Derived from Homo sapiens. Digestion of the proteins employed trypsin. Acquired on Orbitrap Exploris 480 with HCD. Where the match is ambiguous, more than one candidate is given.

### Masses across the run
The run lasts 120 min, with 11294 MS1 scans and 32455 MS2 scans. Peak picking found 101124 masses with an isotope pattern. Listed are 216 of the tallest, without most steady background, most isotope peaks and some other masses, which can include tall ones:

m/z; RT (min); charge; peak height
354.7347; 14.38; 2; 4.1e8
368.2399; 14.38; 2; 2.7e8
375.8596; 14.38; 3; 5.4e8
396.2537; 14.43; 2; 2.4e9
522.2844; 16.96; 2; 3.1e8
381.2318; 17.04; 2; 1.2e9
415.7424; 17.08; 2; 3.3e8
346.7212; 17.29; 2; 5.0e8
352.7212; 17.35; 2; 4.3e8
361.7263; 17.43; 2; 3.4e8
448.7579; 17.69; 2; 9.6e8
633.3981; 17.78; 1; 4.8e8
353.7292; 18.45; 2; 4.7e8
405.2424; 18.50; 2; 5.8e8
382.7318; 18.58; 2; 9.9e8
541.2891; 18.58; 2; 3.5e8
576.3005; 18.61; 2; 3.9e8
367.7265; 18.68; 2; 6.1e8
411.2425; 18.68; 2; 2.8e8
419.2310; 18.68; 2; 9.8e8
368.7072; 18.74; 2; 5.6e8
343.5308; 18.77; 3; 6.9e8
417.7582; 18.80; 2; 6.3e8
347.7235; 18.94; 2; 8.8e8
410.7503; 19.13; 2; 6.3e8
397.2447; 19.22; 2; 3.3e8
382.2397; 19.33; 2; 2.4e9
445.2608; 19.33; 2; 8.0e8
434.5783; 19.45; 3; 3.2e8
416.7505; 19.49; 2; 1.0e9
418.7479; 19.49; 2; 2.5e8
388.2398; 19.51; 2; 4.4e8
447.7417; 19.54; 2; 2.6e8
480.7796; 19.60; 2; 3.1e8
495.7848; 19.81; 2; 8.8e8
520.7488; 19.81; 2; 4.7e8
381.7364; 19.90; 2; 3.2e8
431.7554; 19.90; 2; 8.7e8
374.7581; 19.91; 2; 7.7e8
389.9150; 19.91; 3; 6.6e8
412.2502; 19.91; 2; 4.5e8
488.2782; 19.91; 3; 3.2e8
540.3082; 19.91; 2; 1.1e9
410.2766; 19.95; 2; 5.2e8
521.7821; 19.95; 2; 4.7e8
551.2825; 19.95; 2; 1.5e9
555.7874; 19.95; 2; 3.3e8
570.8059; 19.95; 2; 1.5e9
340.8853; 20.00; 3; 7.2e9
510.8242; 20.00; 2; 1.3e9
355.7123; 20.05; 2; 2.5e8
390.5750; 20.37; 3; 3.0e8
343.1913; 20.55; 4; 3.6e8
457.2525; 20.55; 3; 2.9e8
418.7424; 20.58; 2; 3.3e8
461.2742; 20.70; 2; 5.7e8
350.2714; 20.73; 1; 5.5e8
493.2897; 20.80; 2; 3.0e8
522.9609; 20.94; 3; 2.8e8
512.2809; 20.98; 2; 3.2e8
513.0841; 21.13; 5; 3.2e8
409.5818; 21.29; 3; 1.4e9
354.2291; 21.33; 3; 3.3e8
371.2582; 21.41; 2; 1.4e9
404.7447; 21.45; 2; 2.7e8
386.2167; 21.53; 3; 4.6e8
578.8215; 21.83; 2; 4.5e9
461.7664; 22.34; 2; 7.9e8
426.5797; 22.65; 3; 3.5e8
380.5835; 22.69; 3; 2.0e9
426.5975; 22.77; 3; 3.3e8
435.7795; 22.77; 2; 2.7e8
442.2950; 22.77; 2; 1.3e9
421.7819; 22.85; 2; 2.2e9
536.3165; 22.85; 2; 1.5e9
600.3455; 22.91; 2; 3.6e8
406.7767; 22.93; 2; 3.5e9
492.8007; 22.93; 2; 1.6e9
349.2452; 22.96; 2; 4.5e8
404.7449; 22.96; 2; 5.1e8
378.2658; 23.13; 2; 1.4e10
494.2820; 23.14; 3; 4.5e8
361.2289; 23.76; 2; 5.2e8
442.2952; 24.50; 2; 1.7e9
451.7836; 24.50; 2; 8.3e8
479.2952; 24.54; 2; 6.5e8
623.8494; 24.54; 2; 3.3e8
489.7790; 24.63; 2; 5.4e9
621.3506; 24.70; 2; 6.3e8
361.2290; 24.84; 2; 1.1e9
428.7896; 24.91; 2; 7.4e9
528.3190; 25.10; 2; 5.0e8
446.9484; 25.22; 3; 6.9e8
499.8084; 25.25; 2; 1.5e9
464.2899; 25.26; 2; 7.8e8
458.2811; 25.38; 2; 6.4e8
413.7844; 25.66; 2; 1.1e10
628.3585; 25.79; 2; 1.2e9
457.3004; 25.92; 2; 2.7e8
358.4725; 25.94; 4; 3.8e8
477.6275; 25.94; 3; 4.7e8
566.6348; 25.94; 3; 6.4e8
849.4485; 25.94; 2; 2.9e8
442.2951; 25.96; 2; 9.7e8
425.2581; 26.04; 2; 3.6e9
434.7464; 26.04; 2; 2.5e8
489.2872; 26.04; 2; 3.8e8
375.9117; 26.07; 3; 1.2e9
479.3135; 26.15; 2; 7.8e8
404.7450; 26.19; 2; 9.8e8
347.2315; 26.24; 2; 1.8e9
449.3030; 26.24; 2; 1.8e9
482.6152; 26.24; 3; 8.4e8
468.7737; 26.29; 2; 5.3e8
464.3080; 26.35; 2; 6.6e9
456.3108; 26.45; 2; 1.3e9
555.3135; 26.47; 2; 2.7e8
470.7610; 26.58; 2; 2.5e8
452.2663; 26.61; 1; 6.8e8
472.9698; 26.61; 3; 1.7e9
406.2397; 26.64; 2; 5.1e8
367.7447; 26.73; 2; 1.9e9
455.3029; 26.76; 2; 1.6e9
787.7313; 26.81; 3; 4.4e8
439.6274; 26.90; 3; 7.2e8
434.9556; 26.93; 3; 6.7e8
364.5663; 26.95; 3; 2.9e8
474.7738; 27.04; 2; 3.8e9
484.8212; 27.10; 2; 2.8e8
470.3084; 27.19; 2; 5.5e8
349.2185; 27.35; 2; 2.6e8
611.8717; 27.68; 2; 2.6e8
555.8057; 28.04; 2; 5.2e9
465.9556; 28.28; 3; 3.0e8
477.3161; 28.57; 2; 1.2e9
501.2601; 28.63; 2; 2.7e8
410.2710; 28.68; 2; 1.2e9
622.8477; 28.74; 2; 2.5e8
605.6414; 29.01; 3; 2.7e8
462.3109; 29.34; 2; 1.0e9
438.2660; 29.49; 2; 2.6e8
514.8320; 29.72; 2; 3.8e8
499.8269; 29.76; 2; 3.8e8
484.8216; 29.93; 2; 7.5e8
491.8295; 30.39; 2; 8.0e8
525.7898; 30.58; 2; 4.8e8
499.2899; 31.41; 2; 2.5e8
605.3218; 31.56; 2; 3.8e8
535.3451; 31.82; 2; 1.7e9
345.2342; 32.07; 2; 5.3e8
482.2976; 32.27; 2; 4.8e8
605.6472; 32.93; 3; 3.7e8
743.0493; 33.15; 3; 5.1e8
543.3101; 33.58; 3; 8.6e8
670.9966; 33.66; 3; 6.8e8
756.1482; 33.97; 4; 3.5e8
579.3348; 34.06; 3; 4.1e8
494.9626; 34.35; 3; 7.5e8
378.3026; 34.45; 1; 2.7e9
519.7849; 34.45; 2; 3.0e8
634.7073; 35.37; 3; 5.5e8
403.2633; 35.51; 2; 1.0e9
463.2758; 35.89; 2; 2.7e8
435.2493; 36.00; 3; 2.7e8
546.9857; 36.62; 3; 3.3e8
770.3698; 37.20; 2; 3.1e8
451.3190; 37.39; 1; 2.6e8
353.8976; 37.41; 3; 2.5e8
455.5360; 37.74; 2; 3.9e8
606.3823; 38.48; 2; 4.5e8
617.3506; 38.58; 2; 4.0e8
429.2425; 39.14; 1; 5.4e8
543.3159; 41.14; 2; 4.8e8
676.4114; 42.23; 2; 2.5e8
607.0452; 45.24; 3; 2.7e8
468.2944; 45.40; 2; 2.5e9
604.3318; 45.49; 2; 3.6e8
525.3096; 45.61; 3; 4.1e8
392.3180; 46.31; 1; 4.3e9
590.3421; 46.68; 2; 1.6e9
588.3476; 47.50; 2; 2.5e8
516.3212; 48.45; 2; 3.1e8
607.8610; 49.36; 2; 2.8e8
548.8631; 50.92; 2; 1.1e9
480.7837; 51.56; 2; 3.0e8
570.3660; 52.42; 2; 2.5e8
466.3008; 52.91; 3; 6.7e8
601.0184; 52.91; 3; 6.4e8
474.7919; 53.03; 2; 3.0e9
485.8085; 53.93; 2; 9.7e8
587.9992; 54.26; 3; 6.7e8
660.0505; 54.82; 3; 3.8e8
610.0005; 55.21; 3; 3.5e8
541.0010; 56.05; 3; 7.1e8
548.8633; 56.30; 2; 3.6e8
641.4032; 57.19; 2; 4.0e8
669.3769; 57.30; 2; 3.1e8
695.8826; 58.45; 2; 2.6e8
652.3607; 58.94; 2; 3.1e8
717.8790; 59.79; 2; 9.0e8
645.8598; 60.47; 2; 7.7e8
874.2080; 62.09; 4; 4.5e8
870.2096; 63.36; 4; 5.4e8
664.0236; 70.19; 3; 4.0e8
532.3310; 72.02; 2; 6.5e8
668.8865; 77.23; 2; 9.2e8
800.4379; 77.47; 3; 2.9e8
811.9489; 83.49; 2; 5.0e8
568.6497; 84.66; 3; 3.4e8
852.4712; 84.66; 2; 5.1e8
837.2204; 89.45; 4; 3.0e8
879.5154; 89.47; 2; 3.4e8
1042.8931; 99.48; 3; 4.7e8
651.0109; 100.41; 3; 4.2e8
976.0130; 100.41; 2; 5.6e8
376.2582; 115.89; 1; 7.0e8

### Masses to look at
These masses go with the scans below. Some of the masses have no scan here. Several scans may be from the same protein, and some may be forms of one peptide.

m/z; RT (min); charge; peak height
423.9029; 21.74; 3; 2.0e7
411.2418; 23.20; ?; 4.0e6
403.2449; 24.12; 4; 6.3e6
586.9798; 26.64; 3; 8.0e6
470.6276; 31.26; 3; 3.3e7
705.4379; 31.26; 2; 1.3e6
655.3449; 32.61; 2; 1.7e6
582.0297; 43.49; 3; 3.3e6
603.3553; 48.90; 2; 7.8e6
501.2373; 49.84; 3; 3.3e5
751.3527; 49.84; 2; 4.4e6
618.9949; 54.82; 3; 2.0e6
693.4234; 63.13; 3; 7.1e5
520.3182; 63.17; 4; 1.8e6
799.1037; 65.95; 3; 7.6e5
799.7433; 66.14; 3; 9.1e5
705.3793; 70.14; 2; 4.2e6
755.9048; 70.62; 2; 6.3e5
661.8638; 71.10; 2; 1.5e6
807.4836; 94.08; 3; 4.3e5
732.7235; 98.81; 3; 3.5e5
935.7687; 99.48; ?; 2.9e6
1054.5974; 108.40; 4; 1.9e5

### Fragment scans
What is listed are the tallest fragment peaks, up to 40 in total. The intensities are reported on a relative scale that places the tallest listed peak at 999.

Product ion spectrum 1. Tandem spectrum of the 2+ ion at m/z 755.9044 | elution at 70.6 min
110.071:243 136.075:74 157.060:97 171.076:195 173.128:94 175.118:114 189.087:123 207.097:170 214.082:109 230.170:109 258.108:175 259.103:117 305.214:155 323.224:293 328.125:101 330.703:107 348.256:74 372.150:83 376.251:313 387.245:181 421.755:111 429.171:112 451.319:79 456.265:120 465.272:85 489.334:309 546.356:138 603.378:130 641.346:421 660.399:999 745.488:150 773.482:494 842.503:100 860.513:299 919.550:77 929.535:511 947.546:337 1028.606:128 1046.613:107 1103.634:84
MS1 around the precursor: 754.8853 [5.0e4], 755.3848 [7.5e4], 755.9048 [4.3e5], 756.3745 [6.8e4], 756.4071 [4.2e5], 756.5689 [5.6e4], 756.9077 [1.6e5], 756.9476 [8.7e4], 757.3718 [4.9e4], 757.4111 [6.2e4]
Suggested sequence: (+304.21)-AIGGGLSSVGGGSST [almost certain, 99%]
Protein: Keratin, type II cytoskeletal 6A (KRT6A, P02538) (or a close relative), a common contaminant
Assigned peaks: 660.399: b5, 929.535: b8-H2O, 773.482: b6, 947.546: b8, 376.251: b1, 489.334: b2, 860.513: b7, 207.097: y2, 305.214: intact tag, 745.488: a6, 546.356: b3, 603.378: b4, 1028.606: b9-H2O, 189.087: y2-H2O, 259.103: int. GGGS, 1046.613: b9, 842.503: b7-H2O, 1103.634: b10, 919.550: a8, 348.256: a1

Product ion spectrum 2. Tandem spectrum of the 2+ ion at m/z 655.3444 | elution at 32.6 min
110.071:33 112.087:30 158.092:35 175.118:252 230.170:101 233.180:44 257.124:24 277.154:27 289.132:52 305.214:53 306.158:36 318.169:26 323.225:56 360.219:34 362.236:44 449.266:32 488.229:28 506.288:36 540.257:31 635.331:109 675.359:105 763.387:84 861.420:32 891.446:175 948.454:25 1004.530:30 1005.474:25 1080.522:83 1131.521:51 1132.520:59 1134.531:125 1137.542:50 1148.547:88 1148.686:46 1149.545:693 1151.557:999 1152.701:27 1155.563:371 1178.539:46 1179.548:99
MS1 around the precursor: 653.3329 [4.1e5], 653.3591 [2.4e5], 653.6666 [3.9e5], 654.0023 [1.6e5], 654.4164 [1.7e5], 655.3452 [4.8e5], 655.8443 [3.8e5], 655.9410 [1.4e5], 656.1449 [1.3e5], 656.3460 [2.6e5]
Suggested sequence: (+304.21)-GSGEQQIMR [almost certain, 99%]
Protein: Sushi domain-containing protein 5 (SUSD5, O60279)
Assigned peaks: 175.118: y1, 891.446: b6, 635.331: b4, 675.359: y5, 763.387: b5, 305.214: intact tag, 289.132: y2-NH3, 362.236: b1, 506.288: b3, 306.158: y2, 158.092: y1-NH3, 861.420: y7, 449.266: b2, 1004.530: b7, 112.087: immonium R-NH3, 948.454: y8

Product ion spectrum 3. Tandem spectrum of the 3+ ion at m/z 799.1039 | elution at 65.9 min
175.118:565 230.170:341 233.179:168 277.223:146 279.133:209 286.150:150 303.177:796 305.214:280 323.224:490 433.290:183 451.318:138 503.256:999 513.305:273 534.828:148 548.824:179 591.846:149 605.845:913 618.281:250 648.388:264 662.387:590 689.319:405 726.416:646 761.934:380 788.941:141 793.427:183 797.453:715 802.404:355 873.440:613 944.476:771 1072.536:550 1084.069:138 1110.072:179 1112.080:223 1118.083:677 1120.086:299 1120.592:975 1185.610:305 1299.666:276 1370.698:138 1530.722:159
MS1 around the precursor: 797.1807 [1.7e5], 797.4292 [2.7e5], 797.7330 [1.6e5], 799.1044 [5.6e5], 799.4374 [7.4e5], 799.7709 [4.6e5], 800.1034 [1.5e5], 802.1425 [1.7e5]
Suggested sequence: (+304.21)-K(+304.21)QC(+57.02)ANLQAAIADAEQR [almost certain, 99%]
Protein: Keratin, type II cytoskeletal 6A (KRT6A, P02538) (or a close relative), a common contaminant
Assigned peaks: 503.256: y4, 605.845: b5 2+, 303.177: y2, 944.476: y9, 797.453: b9 2+, 726.416: b7 2+, 873.440: y8, 662.387: b6 2+, 175.118: y1, 1072.536: y10, 689.319: y6, 761.934: b8 2+, 802.404: y7, 1185.610: y11, 305.214: intact tag, 1299.666: y12, 513.305: b3 2+, 618.281: y5, 793.427: prec-NH3 3+, 433.290: b2 2+, 548.824: b4 2+, 1530.722: y14, 286.150: y2-NH3, 788.941: b9-NH3 2+, 1370.698: y13

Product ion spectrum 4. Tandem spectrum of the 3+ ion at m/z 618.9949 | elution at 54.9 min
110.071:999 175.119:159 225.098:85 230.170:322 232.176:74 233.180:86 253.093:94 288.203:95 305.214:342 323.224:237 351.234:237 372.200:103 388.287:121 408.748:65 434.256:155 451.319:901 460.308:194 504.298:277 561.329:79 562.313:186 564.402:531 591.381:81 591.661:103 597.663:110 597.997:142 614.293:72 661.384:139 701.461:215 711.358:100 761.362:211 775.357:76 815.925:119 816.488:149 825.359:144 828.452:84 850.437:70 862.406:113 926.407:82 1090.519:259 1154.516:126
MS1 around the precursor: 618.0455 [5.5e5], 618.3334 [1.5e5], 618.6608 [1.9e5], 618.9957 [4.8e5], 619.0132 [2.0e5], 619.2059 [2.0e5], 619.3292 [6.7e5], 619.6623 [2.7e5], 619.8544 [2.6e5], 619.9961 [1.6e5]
Suggested sequence: (+304.21)-EM(+15.99)EDTLN(+0.98)HLK(+304.21) [almost certain, 99%]
Protein: Insulin-like growth factor-binding protein 3 (IGFBP3, P17936)
Assigned peaks: 110.071: immonium H, 451.319: y1, 564.402: y2, 305.214: intact tag, 1090.519: b7-CH4SO, 351.234: y3 2+, 701.461: y3, 761.362: b4-CH4SO, 434.256: b1, 816.488: y4, 825.359: b4, 597.997: prec-CH4SO 3+ isotope, 1154.516: b7, 862.406: b5-CH4SO, 597.663: prec-CH4SO 3+, 711.358: y9 2+, 253.093: int. N(+0.98)H, 225.098: int. N(+0.98)H-CO, 926.407: b5, 408.748: y4 2+

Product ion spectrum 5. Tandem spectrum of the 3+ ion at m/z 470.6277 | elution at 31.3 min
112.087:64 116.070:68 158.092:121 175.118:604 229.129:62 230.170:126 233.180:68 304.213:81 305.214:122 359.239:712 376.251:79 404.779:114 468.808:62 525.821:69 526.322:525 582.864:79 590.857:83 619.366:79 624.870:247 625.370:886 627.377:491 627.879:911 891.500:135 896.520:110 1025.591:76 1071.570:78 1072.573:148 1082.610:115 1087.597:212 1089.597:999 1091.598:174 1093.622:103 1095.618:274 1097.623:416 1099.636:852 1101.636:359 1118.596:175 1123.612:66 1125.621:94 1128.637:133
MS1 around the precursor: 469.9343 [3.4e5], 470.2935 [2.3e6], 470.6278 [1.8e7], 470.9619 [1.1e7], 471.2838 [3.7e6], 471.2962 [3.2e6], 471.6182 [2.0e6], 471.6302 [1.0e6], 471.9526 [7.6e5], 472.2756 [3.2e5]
Suggested sequence: (+304.21)-AK(+304.21)QDLAR [almost certain, 99%]
Protein: Keratin, type II cytoskeletal 6A (KRT6A, P02538) (or a close relative), a common contaminant
Assigned peaks: 359.239: y3, 175.118: y1, 526.322: b4 2+, 305.214: intact tag, 158.092: y1-NH3, 404.779: b2 2+, 376.251: b1, 582.864: b5 2+, 112.087: immonium R-NH3, 468.808: b3 2+, 229.129: y2-NH3

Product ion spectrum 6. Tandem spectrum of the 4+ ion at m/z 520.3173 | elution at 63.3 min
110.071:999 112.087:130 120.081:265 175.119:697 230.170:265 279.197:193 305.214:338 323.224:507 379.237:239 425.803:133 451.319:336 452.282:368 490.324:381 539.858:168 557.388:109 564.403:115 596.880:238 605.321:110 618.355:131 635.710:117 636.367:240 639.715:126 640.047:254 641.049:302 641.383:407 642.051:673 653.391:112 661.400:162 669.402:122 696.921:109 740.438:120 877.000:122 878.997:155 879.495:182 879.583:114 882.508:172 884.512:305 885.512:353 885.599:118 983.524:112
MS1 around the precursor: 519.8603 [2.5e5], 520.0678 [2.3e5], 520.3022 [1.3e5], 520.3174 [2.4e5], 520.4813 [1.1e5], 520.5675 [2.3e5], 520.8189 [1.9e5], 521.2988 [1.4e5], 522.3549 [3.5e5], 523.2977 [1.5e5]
Suggested sequence: (+304.21)-K(+304.21)LEVNEAELLRR [almost certain, 99%]
Protein: Caveolae-associated protein 1 (CAVIN1, Q6NZI2)
Assigned peaks: 175.119: y1, 490.324: b3 2+, 305.214: intact tag, 379.237: y6 2+, 596.880: b5 2+, 279.197: y4 2+, 539.858: b4 2+, 661.400: b6 2+, 425.803: b2 2+, 112.087: immonium R-NH3, 669.402: y5-NH3, 740.438: y6-NH3, 983.524: y8-NH3, 696.921: b7 2+, 557.388: y4

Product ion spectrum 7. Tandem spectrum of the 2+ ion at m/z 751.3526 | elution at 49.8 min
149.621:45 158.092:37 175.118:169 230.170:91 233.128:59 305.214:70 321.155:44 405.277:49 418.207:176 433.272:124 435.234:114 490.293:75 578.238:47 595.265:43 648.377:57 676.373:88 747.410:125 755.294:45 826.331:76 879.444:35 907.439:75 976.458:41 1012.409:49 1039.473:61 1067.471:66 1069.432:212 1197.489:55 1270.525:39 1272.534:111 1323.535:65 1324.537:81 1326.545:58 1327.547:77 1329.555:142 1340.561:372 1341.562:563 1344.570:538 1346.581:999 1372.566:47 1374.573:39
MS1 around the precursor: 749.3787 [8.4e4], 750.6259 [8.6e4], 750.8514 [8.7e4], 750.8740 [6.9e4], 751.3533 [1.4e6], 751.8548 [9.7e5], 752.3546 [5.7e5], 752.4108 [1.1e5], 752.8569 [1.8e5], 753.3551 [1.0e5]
Suggested sequence: (+304.21)-QGWAC(+57.02)C(+57.02)PYR [almost certain, 99%]
Protein: Progranulin (GRN, P28799)
Assigned peaks: 1069.432: y8, 418.207: y3-NH3, 175.118: y1, 747.410: b4, 433.272: b1, 435.234: y3, 676.373: b3, 826.331: y6, 907.439: b5, 490.293: b2, 305.214: intact tag, 1067.471: b6, 1039.473: a6, 648.377: a3, 405.277: a1, 1012.409: y7, 578.238: y4-NH3, 755.294: y5, 321.155: y2-NH3, 595.265: y4, 158.092: y1-NH3, 879.444: a5

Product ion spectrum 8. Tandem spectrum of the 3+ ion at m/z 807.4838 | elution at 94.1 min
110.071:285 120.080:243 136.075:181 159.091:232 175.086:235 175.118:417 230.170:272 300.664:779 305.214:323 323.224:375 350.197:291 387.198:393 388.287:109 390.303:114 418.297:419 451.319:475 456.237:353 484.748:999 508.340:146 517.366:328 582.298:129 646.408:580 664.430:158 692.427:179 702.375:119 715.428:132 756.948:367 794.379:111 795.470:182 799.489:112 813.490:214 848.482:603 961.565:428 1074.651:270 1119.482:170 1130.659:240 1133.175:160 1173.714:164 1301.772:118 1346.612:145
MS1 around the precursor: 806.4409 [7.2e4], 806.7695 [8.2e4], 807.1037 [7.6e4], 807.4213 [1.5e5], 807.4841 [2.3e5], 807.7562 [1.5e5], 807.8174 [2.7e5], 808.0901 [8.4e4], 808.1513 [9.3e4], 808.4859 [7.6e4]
Suggested sequence: (+304.21)-LLK(+304.21)EYQELMNVK(+304.21) [almost certain, 99%]
Protein: Keratin, type II cytoskeletal 6A (KRT6A, P02538) (or a close relative), a common contaminant
Assigned peaks: 451.319: y1, 418.297: b1, 756.948: b7 2+, 305.214: intact tag, 813.490: b8 2+, 795.470: y4, 136.075: immonium Y, 692.427: b6 2+, 664.430: y3, 390.303: a1

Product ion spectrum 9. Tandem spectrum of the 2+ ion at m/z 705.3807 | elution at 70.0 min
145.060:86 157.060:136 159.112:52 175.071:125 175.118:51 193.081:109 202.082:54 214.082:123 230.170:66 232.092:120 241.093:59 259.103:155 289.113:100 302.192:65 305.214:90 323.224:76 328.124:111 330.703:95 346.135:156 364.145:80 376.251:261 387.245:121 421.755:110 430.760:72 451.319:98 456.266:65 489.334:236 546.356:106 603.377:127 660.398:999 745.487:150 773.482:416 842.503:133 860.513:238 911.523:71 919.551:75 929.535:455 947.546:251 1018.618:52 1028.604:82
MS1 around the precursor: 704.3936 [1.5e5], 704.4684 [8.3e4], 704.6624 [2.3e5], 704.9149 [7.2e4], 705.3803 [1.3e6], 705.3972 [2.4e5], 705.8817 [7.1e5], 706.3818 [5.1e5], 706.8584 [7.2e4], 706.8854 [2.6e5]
Against scan 1, the neutral mass is about 101.05 Da lighter. The peaks in common include scan 1's b1, b2, b3, b4, b5, b6, b7 and b8.
Suggested sequence: (+304.21)-AIGGGLSSVGGGSS [almost certain, 99%]
Protein: Keratin, type II cytoskeletal 6A (KRT6A, P02538) (or a close relative), a common contaminant
Assigned peaks: 660.398: b5, 929.535: b8-H2O, 773.482: b6, 376.251: b1, 947.546: b8, 860.513: b7, 489.334: b2, 346.135: y5-H2O, 259.103: int. GGGS, 745.487: a6, 842.503: b7-H2O, 603.377: b4, 175.071: y2-H2O, 232.092: y3-H2O, 193.081: y2, 546.356: b3, 289.113: y4-H2O, 305.214: intact tag, 145.060: int. GS, 1028.604: b9-H2O, 364.145: y5, 919.551: a8, 202.082: int. GGS

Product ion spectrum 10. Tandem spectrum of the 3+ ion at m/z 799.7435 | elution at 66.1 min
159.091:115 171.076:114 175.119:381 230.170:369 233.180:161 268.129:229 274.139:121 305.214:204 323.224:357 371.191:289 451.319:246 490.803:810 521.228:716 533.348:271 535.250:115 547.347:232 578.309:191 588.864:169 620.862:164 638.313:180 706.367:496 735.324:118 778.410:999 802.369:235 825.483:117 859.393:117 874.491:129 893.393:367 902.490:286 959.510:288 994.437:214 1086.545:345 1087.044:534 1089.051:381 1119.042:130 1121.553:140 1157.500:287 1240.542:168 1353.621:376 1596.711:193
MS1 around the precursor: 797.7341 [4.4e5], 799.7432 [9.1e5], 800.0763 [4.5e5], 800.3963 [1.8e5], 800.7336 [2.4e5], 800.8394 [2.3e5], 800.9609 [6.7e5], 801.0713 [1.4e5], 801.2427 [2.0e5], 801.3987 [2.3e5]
Suggested sequence: (+304.21)-K(+304.21)GADIM(+15.99)YTGTVDC(+57.02)WR [almost certain, 99%]
Protein: ADP/ATP translocase 1 (SLC25A4, P12235) (or a close relative)
Assigned peaks: 778.410: prec-CH4SO 3+, 490.803: b4 2+, 521.228: y3, 175.119: y1, 1353.621: y11-CH4SO, 893.393: y7, 1157.500: y9, 547.347: b5 2+, 994.437: y8, 305.214: intact tag, 1596.711: y14-CH4SO, 1240.542: y10-CH4SO, 620.862: b6 2+, 735.324: y5, 159.091: immonium W

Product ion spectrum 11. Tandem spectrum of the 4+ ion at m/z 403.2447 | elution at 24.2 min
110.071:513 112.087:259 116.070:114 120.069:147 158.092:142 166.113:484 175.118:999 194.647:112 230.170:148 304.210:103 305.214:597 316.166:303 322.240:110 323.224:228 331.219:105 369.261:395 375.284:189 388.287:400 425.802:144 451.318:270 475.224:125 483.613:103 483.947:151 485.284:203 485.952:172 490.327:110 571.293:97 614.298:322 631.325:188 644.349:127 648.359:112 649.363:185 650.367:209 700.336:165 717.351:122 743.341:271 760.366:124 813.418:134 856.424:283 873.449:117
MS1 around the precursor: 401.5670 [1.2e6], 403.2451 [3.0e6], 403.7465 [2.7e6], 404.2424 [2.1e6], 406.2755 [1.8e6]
Suggested sequence: (+304.21)-K(+304.21)LEGGGERR [almost certain, 98%]
Protein: Histone H1.10 (H1-10, Q92522)
Assigned peaks: 175.118: y1, 305.214: intact tag, 166.113: y2 2+, 369.261: b1 2+, 614.298: y6-NH3, 316.166: y6 2+, 856.424: y8-NH3, 743.341: y7-NH3, 112.087: immonium R-NH3, 631.325: y6, 425.802: b2 2+, 158.092: y1-NH3, 760.366: y7, 873.449: y8, 490.327: b3 2+, 331.219: y2

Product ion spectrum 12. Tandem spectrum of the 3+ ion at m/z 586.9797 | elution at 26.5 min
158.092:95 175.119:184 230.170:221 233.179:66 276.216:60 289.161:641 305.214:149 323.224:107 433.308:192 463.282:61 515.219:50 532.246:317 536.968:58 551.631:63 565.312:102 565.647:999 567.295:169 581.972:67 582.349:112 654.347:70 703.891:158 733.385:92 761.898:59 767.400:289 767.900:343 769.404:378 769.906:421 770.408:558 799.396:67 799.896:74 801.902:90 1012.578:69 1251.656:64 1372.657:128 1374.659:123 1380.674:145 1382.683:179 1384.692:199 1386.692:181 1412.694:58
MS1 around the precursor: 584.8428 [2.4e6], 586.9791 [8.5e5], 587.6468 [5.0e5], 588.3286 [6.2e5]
Suggested sequence: (+304.21)-M(+15.99)VEK(+304.21)DQDGGR [highly likely, 90%]
Protein: Small ribosomal subunit protein eS19 (RPS19, P39019)
Assigned peaks: 565.647: prec-CH4SO 3+, 289.161: y3, 532.246: y5, 175.119: y1, 305.214: intact tag, 158.092: y1-NH3, 654.347: y9 2+, 515.219: y5-NH3

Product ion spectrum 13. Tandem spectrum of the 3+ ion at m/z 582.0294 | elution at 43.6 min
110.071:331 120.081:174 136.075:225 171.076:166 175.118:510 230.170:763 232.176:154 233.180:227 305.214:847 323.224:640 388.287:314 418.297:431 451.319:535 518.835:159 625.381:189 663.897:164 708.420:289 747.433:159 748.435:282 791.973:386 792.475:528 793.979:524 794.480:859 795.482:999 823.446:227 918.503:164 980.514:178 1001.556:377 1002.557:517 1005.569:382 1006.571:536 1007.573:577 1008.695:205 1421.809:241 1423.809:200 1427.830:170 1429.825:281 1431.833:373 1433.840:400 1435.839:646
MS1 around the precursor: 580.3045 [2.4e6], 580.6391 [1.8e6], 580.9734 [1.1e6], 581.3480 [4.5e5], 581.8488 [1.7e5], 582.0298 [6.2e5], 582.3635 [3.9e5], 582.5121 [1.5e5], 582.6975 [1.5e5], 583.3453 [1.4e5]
Suggested sequence: (+304.21)-IAK(+304.21)DEGAK(+304.21) [highly likely, 90%]
Protein: ADP/ATP translocase 1 (SLC25A4, P12235)
Assigned peaks: 305.214: intact tag, 451.319: y1, 418.297: b1, 708.420: y4, 823.446: y5, 663.897: y7 2+, 518.835: b4 2+

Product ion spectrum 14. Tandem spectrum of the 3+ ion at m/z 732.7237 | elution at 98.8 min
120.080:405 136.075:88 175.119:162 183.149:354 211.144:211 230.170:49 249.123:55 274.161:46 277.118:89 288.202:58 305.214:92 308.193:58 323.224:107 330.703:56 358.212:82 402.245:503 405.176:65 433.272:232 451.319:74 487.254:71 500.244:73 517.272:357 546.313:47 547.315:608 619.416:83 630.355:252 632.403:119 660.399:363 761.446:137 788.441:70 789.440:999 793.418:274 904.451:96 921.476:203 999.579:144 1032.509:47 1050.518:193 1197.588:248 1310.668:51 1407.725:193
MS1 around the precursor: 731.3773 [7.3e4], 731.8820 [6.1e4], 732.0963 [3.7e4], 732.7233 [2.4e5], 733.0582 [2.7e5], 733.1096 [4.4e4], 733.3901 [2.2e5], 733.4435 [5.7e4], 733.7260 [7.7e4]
Suggested sequence: (+304.21)-QNLEPLFEQYIN(+0.98)NLR [almost certain, 98%]
Protein: Keratin, type II cytoskeletal 6A (KRT6A, P02538) (or a close relative), a common contaminant
Assigned peaks: 789.440: b4, 547.315: b2, 402.245: y3, 120.080: immonium F, 660.399: b3, 517.272: y4, 183.149: int. PL-CO, 793.418: y6, 630.355: y5, 1197.588: y9, 433.272: b1, 211.144: int. PL, 921.476: y7, 1407.725: y11, 1050.518: y8, 175.119: y1, 999.579: b6, 761.446: a4, 632.403: a3, 904.451: y7-NH3, 305.214: intact tag, 277.118: int. FE, 136.075: immonium Y, 358.212: int. PLF, 500.244: y4-NH3, 487.254: int. EPLF, 405.176: int. FEQ, 288.202: y2, 249.123: int. FE-CO, 1310.668: y10, 1032.509: y8-H2O

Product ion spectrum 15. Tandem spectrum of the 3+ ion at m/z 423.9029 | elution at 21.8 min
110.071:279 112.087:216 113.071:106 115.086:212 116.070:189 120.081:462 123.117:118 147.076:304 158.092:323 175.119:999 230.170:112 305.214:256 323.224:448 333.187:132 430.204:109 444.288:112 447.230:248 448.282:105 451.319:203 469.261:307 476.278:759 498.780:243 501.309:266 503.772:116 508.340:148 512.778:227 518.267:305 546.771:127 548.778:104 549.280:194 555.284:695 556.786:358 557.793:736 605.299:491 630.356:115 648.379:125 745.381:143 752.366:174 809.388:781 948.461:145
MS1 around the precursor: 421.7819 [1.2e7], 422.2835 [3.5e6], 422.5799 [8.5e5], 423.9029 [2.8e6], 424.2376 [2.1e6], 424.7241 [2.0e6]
Suggested sequence: (+304.21)-RGFSANSAR [almost certain, 99%]
Protein: Keratin, type II cytoskeletal 6A (KRT6A, P02538) (or a close relative), a common contaminant
Assigned peaks: 175.119: y1, 809.388: y8, 605.299: y6, 120.081: immonium F, 158.092: y1-NH3, 469.261: b6 2+, 518.267: y5, 501.309: b2-NH3, 305.214: intact tag, 447.230: y4, 512.778: b7 2+, 112.087: immonium R-NH3, 752.366: y7, 333.187: y3, 648.379: b3-NH3, 503.772: b7-H2O 2+, 430.204: y4-NH3

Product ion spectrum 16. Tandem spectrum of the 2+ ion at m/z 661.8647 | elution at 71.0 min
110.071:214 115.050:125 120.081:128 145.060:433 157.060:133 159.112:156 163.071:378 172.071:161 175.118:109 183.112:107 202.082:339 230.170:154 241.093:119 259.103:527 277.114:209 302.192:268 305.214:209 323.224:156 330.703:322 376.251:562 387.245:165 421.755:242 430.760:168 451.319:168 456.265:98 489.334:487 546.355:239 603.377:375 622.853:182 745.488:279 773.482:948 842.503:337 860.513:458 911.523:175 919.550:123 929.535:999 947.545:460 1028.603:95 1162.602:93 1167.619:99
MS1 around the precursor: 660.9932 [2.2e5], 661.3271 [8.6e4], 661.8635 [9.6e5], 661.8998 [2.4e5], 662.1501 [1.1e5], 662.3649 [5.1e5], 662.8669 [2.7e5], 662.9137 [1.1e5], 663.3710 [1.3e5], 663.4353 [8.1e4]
Relative to scan 9, this peptide measures about 87.03 Da lighter. Shared peaks include that scan's b1, b2, b3, b4, b6, b7 and b8. Shifted by that mass: scan 9's y5 to 277.114 (y4 here).
Suggested sequence: (+304.21)-AIGGGLSSVGGGS [almost certain, 99%]
Protein: Keratin, type II cytoskeletal 6A (KRT6A, P02538) (or a close relative), a common contaminant
Assigned peaks: 929.535: b8-H2O, 773.482: b6, 376.251: b1, 259.103: y4-H2O, 489.334: b2, 947.545: b8, 860.513: b7, 145.060: y2-H2O, 163.071: y2, 603.377: b4, 202.082: y3-H2O, 842.503: b7-H2O, 745.488: a6, 546.355: b3, 305.214: intact tag, 277.114: y4, 172.071: int. GGG, 115.050: int. GG, 919.550: a8, 1028.603: b9-H2O

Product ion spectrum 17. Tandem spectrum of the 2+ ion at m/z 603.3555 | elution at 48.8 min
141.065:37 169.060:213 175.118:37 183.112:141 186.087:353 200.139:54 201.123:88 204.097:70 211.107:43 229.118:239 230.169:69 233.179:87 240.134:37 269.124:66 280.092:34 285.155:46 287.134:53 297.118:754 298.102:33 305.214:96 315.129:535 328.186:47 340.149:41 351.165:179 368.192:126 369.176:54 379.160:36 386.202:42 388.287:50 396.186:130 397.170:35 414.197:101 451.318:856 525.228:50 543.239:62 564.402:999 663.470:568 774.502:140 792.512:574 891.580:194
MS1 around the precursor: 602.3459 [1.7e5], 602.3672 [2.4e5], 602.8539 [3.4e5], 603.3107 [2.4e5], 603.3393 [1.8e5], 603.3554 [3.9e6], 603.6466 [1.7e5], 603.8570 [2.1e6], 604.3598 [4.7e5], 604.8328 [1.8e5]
Suggested sequence: EGQVEVLK(+304.21) [almost certain, 99%]
Protein: Caveolae-associated protein 1 (CAVIN1, Q6NZI2)
Assigned peaks: 564.402: y2, 451.318: y1, 297.118: b3-H2O, 792.512: y4, 663.470: y3, 315.129: b3, 186.087: int. GQ, 229.118: int. VE, 169.060: b2-H2O, 891.580: y5, 774.502: y4-H2O, 396.186: b4-H2O, 414.197: b4, 305.214: intact tag, 201.123: int. VE-CO, 543.239: b5, 287.134: a3, 525.228: b5-H2O, 328.186: int. VEV, 285.155: int. GQV, 211.107: int. VE-H2O, 386.202: a4, 397.170: b4-NH3, 298.102: b3-NH3

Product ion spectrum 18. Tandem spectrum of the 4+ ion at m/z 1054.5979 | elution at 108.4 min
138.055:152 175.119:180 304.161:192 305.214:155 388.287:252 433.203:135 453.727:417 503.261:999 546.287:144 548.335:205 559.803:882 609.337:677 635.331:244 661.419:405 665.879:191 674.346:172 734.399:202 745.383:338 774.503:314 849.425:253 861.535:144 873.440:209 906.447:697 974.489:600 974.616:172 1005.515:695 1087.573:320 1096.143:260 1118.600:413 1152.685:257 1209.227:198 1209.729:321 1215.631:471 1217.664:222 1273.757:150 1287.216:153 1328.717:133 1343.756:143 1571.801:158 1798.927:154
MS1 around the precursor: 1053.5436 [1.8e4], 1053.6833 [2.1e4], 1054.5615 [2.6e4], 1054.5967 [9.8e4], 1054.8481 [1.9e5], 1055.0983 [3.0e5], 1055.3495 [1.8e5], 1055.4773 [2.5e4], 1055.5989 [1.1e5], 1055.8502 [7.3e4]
Suggested sequence: (+304.21)-SDQVN(+0.98)GVLVLSLLDK(+304.21)IIGAVDQIQLTQAQLEER [almost certain, 99%]
Protein: Caveolae-associated protein 1 (CAVIN1, Q6NZI2)
Assigned peaks: 906.447: b6, 1005.515: b7, 974.489: y8, 1215.631: y10, 1118.600: b8, 661.419: int. LDK(+304.21), 745.383: y6, 1209.729: b17 2+ isotope, 1087.573: y9, 774.503: int. LLDK(+304.21), 1096.143: b15 2+, 1152.685: b16 2+, 849.425: b5, 635.331: b3, 1217.664: b9, 873.440: y7, 548.335: int. DK(+304.21), 734.399: b4, 1209.227: b17 2+, 304.161: y2, 175.119: y1, 674.346: y5, 1571.801: y13, 305.214: intact tag, 1798.927: y16, 546.287: y4, 433.203: y3, 1328.717: y11

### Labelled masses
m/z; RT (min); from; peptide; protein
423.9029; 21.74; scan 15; (+304.21)-RGFSANSAR; KRT6A (or a close relative), a contaminant
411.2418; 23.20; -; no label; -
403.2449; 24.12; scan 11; (+304.21)-K(+304.21)LEGGGERR; H1-10
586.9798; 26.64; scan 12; (+304.21)-M(+15.99)VEK(+304.21)DQDGGR; RPS19
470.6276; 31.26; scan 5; (+304.21)-AK(+304.21)QDLAR; KRT6A (or a close relative), a contaminant
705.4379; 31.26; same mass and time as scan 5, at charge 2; (+304.21)-AK(+304.21)QDLAR; KRT6A (or a close relative), a contaminant
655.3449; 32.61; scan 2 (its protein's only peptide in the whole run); (+304.21)-GSGEQQIMR; SUSD5 (rests on one peptide)
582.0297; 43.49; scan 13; (+304.21)-IAK(+304.21)DEGAK(+304.21); SLC25A4
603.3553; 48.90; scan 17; EGQVEVLK(+304.21); CAVIN1
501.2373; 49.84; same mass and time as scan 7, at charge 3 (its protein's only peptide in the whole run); (+304.21)-QGWAC(+57.02)C(+57.02)PYR; GRN (rests on one peptide)
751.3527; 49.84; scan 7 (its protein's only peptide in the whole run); (+304.21)-QGWAC(+57.02)C(+57.02)PYR; GRN (rests on one peptide)
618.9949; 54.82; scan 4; (+304.21)-EM(+15.99)EDTLN(+0.98)HLK(+304.21); IGFBP3
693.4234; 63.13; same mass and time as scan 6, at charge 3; (+304.21)-K(+304.21)LEVNEAELLRR; CAVIN1
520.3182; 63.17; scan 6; (+304.21)-K(+304.21)LEVNEAELLRR; CAVIN1
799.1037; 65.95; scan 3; (+304.21)-K(+304.21)QC(+57.02)ANLQAAIADAEQR; KRT6A (or a close relative), a contaminant
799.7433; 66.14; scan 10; (+304.21)-K(+304.21)GADIM(+15.99)YTGTVDC(+57.02)WR; SLC25A4 (or a close relative)
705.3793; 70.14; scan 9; (+304.21)-AIGGGLSSVGGGSS; KRT6A (or a close relative), a contaminant
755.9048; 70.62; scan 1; (+304.21)-AIGGGLSSVGGGSST; KRT6A (or a close relative), a contaminant
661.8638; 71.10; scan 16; (+304.21)-AIGGGLSSVGGGS; KRT6A (or a close relative), a contaminant
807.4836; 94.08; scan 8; (+304.21)-LLK(+304.21)EYQELMNVK(+304.21); KRT6A (or a close relative), a contaminant
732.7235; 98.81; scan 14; (+304.21)-QNLEPLFEQYIN(+0.98)NLR; KRT6A (or a close relative), a contaminant
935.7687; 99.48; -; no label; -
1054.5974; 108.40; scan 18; (+304.21)-SDQVN(+0.98)GVLVLSLLDK(+304.21)IIGAVDQIQLTQAQLEER; CAVIN1

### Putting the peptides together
- Scans 1, 3, 5, 8, 9, 14, 15 and 16: 8 peptides of Keratin, type II cytoskeletal 6A (KRT6A, P02538), a common contaminant. These scans cover residues 16-24, 208-222, 400-415, 437-455 and 534-548 of its 564 residues. Each could also come from a close relative.
- Scans 6, 17 and 18: 3 peptides of Caveolae-associated protein 1 (CAVIN1, Q6NZI2). These scans cover residues 46-78, 137-148 and 330-337 of its 390 residues.
- Scans 10 and 13: 2 peptides of ADP/ATP translocase 1 (SLC25A4, P12235). These scans cover residues 245-259 and 261-268 of its 298 residues. 1 of the peptides could also come from a close relative.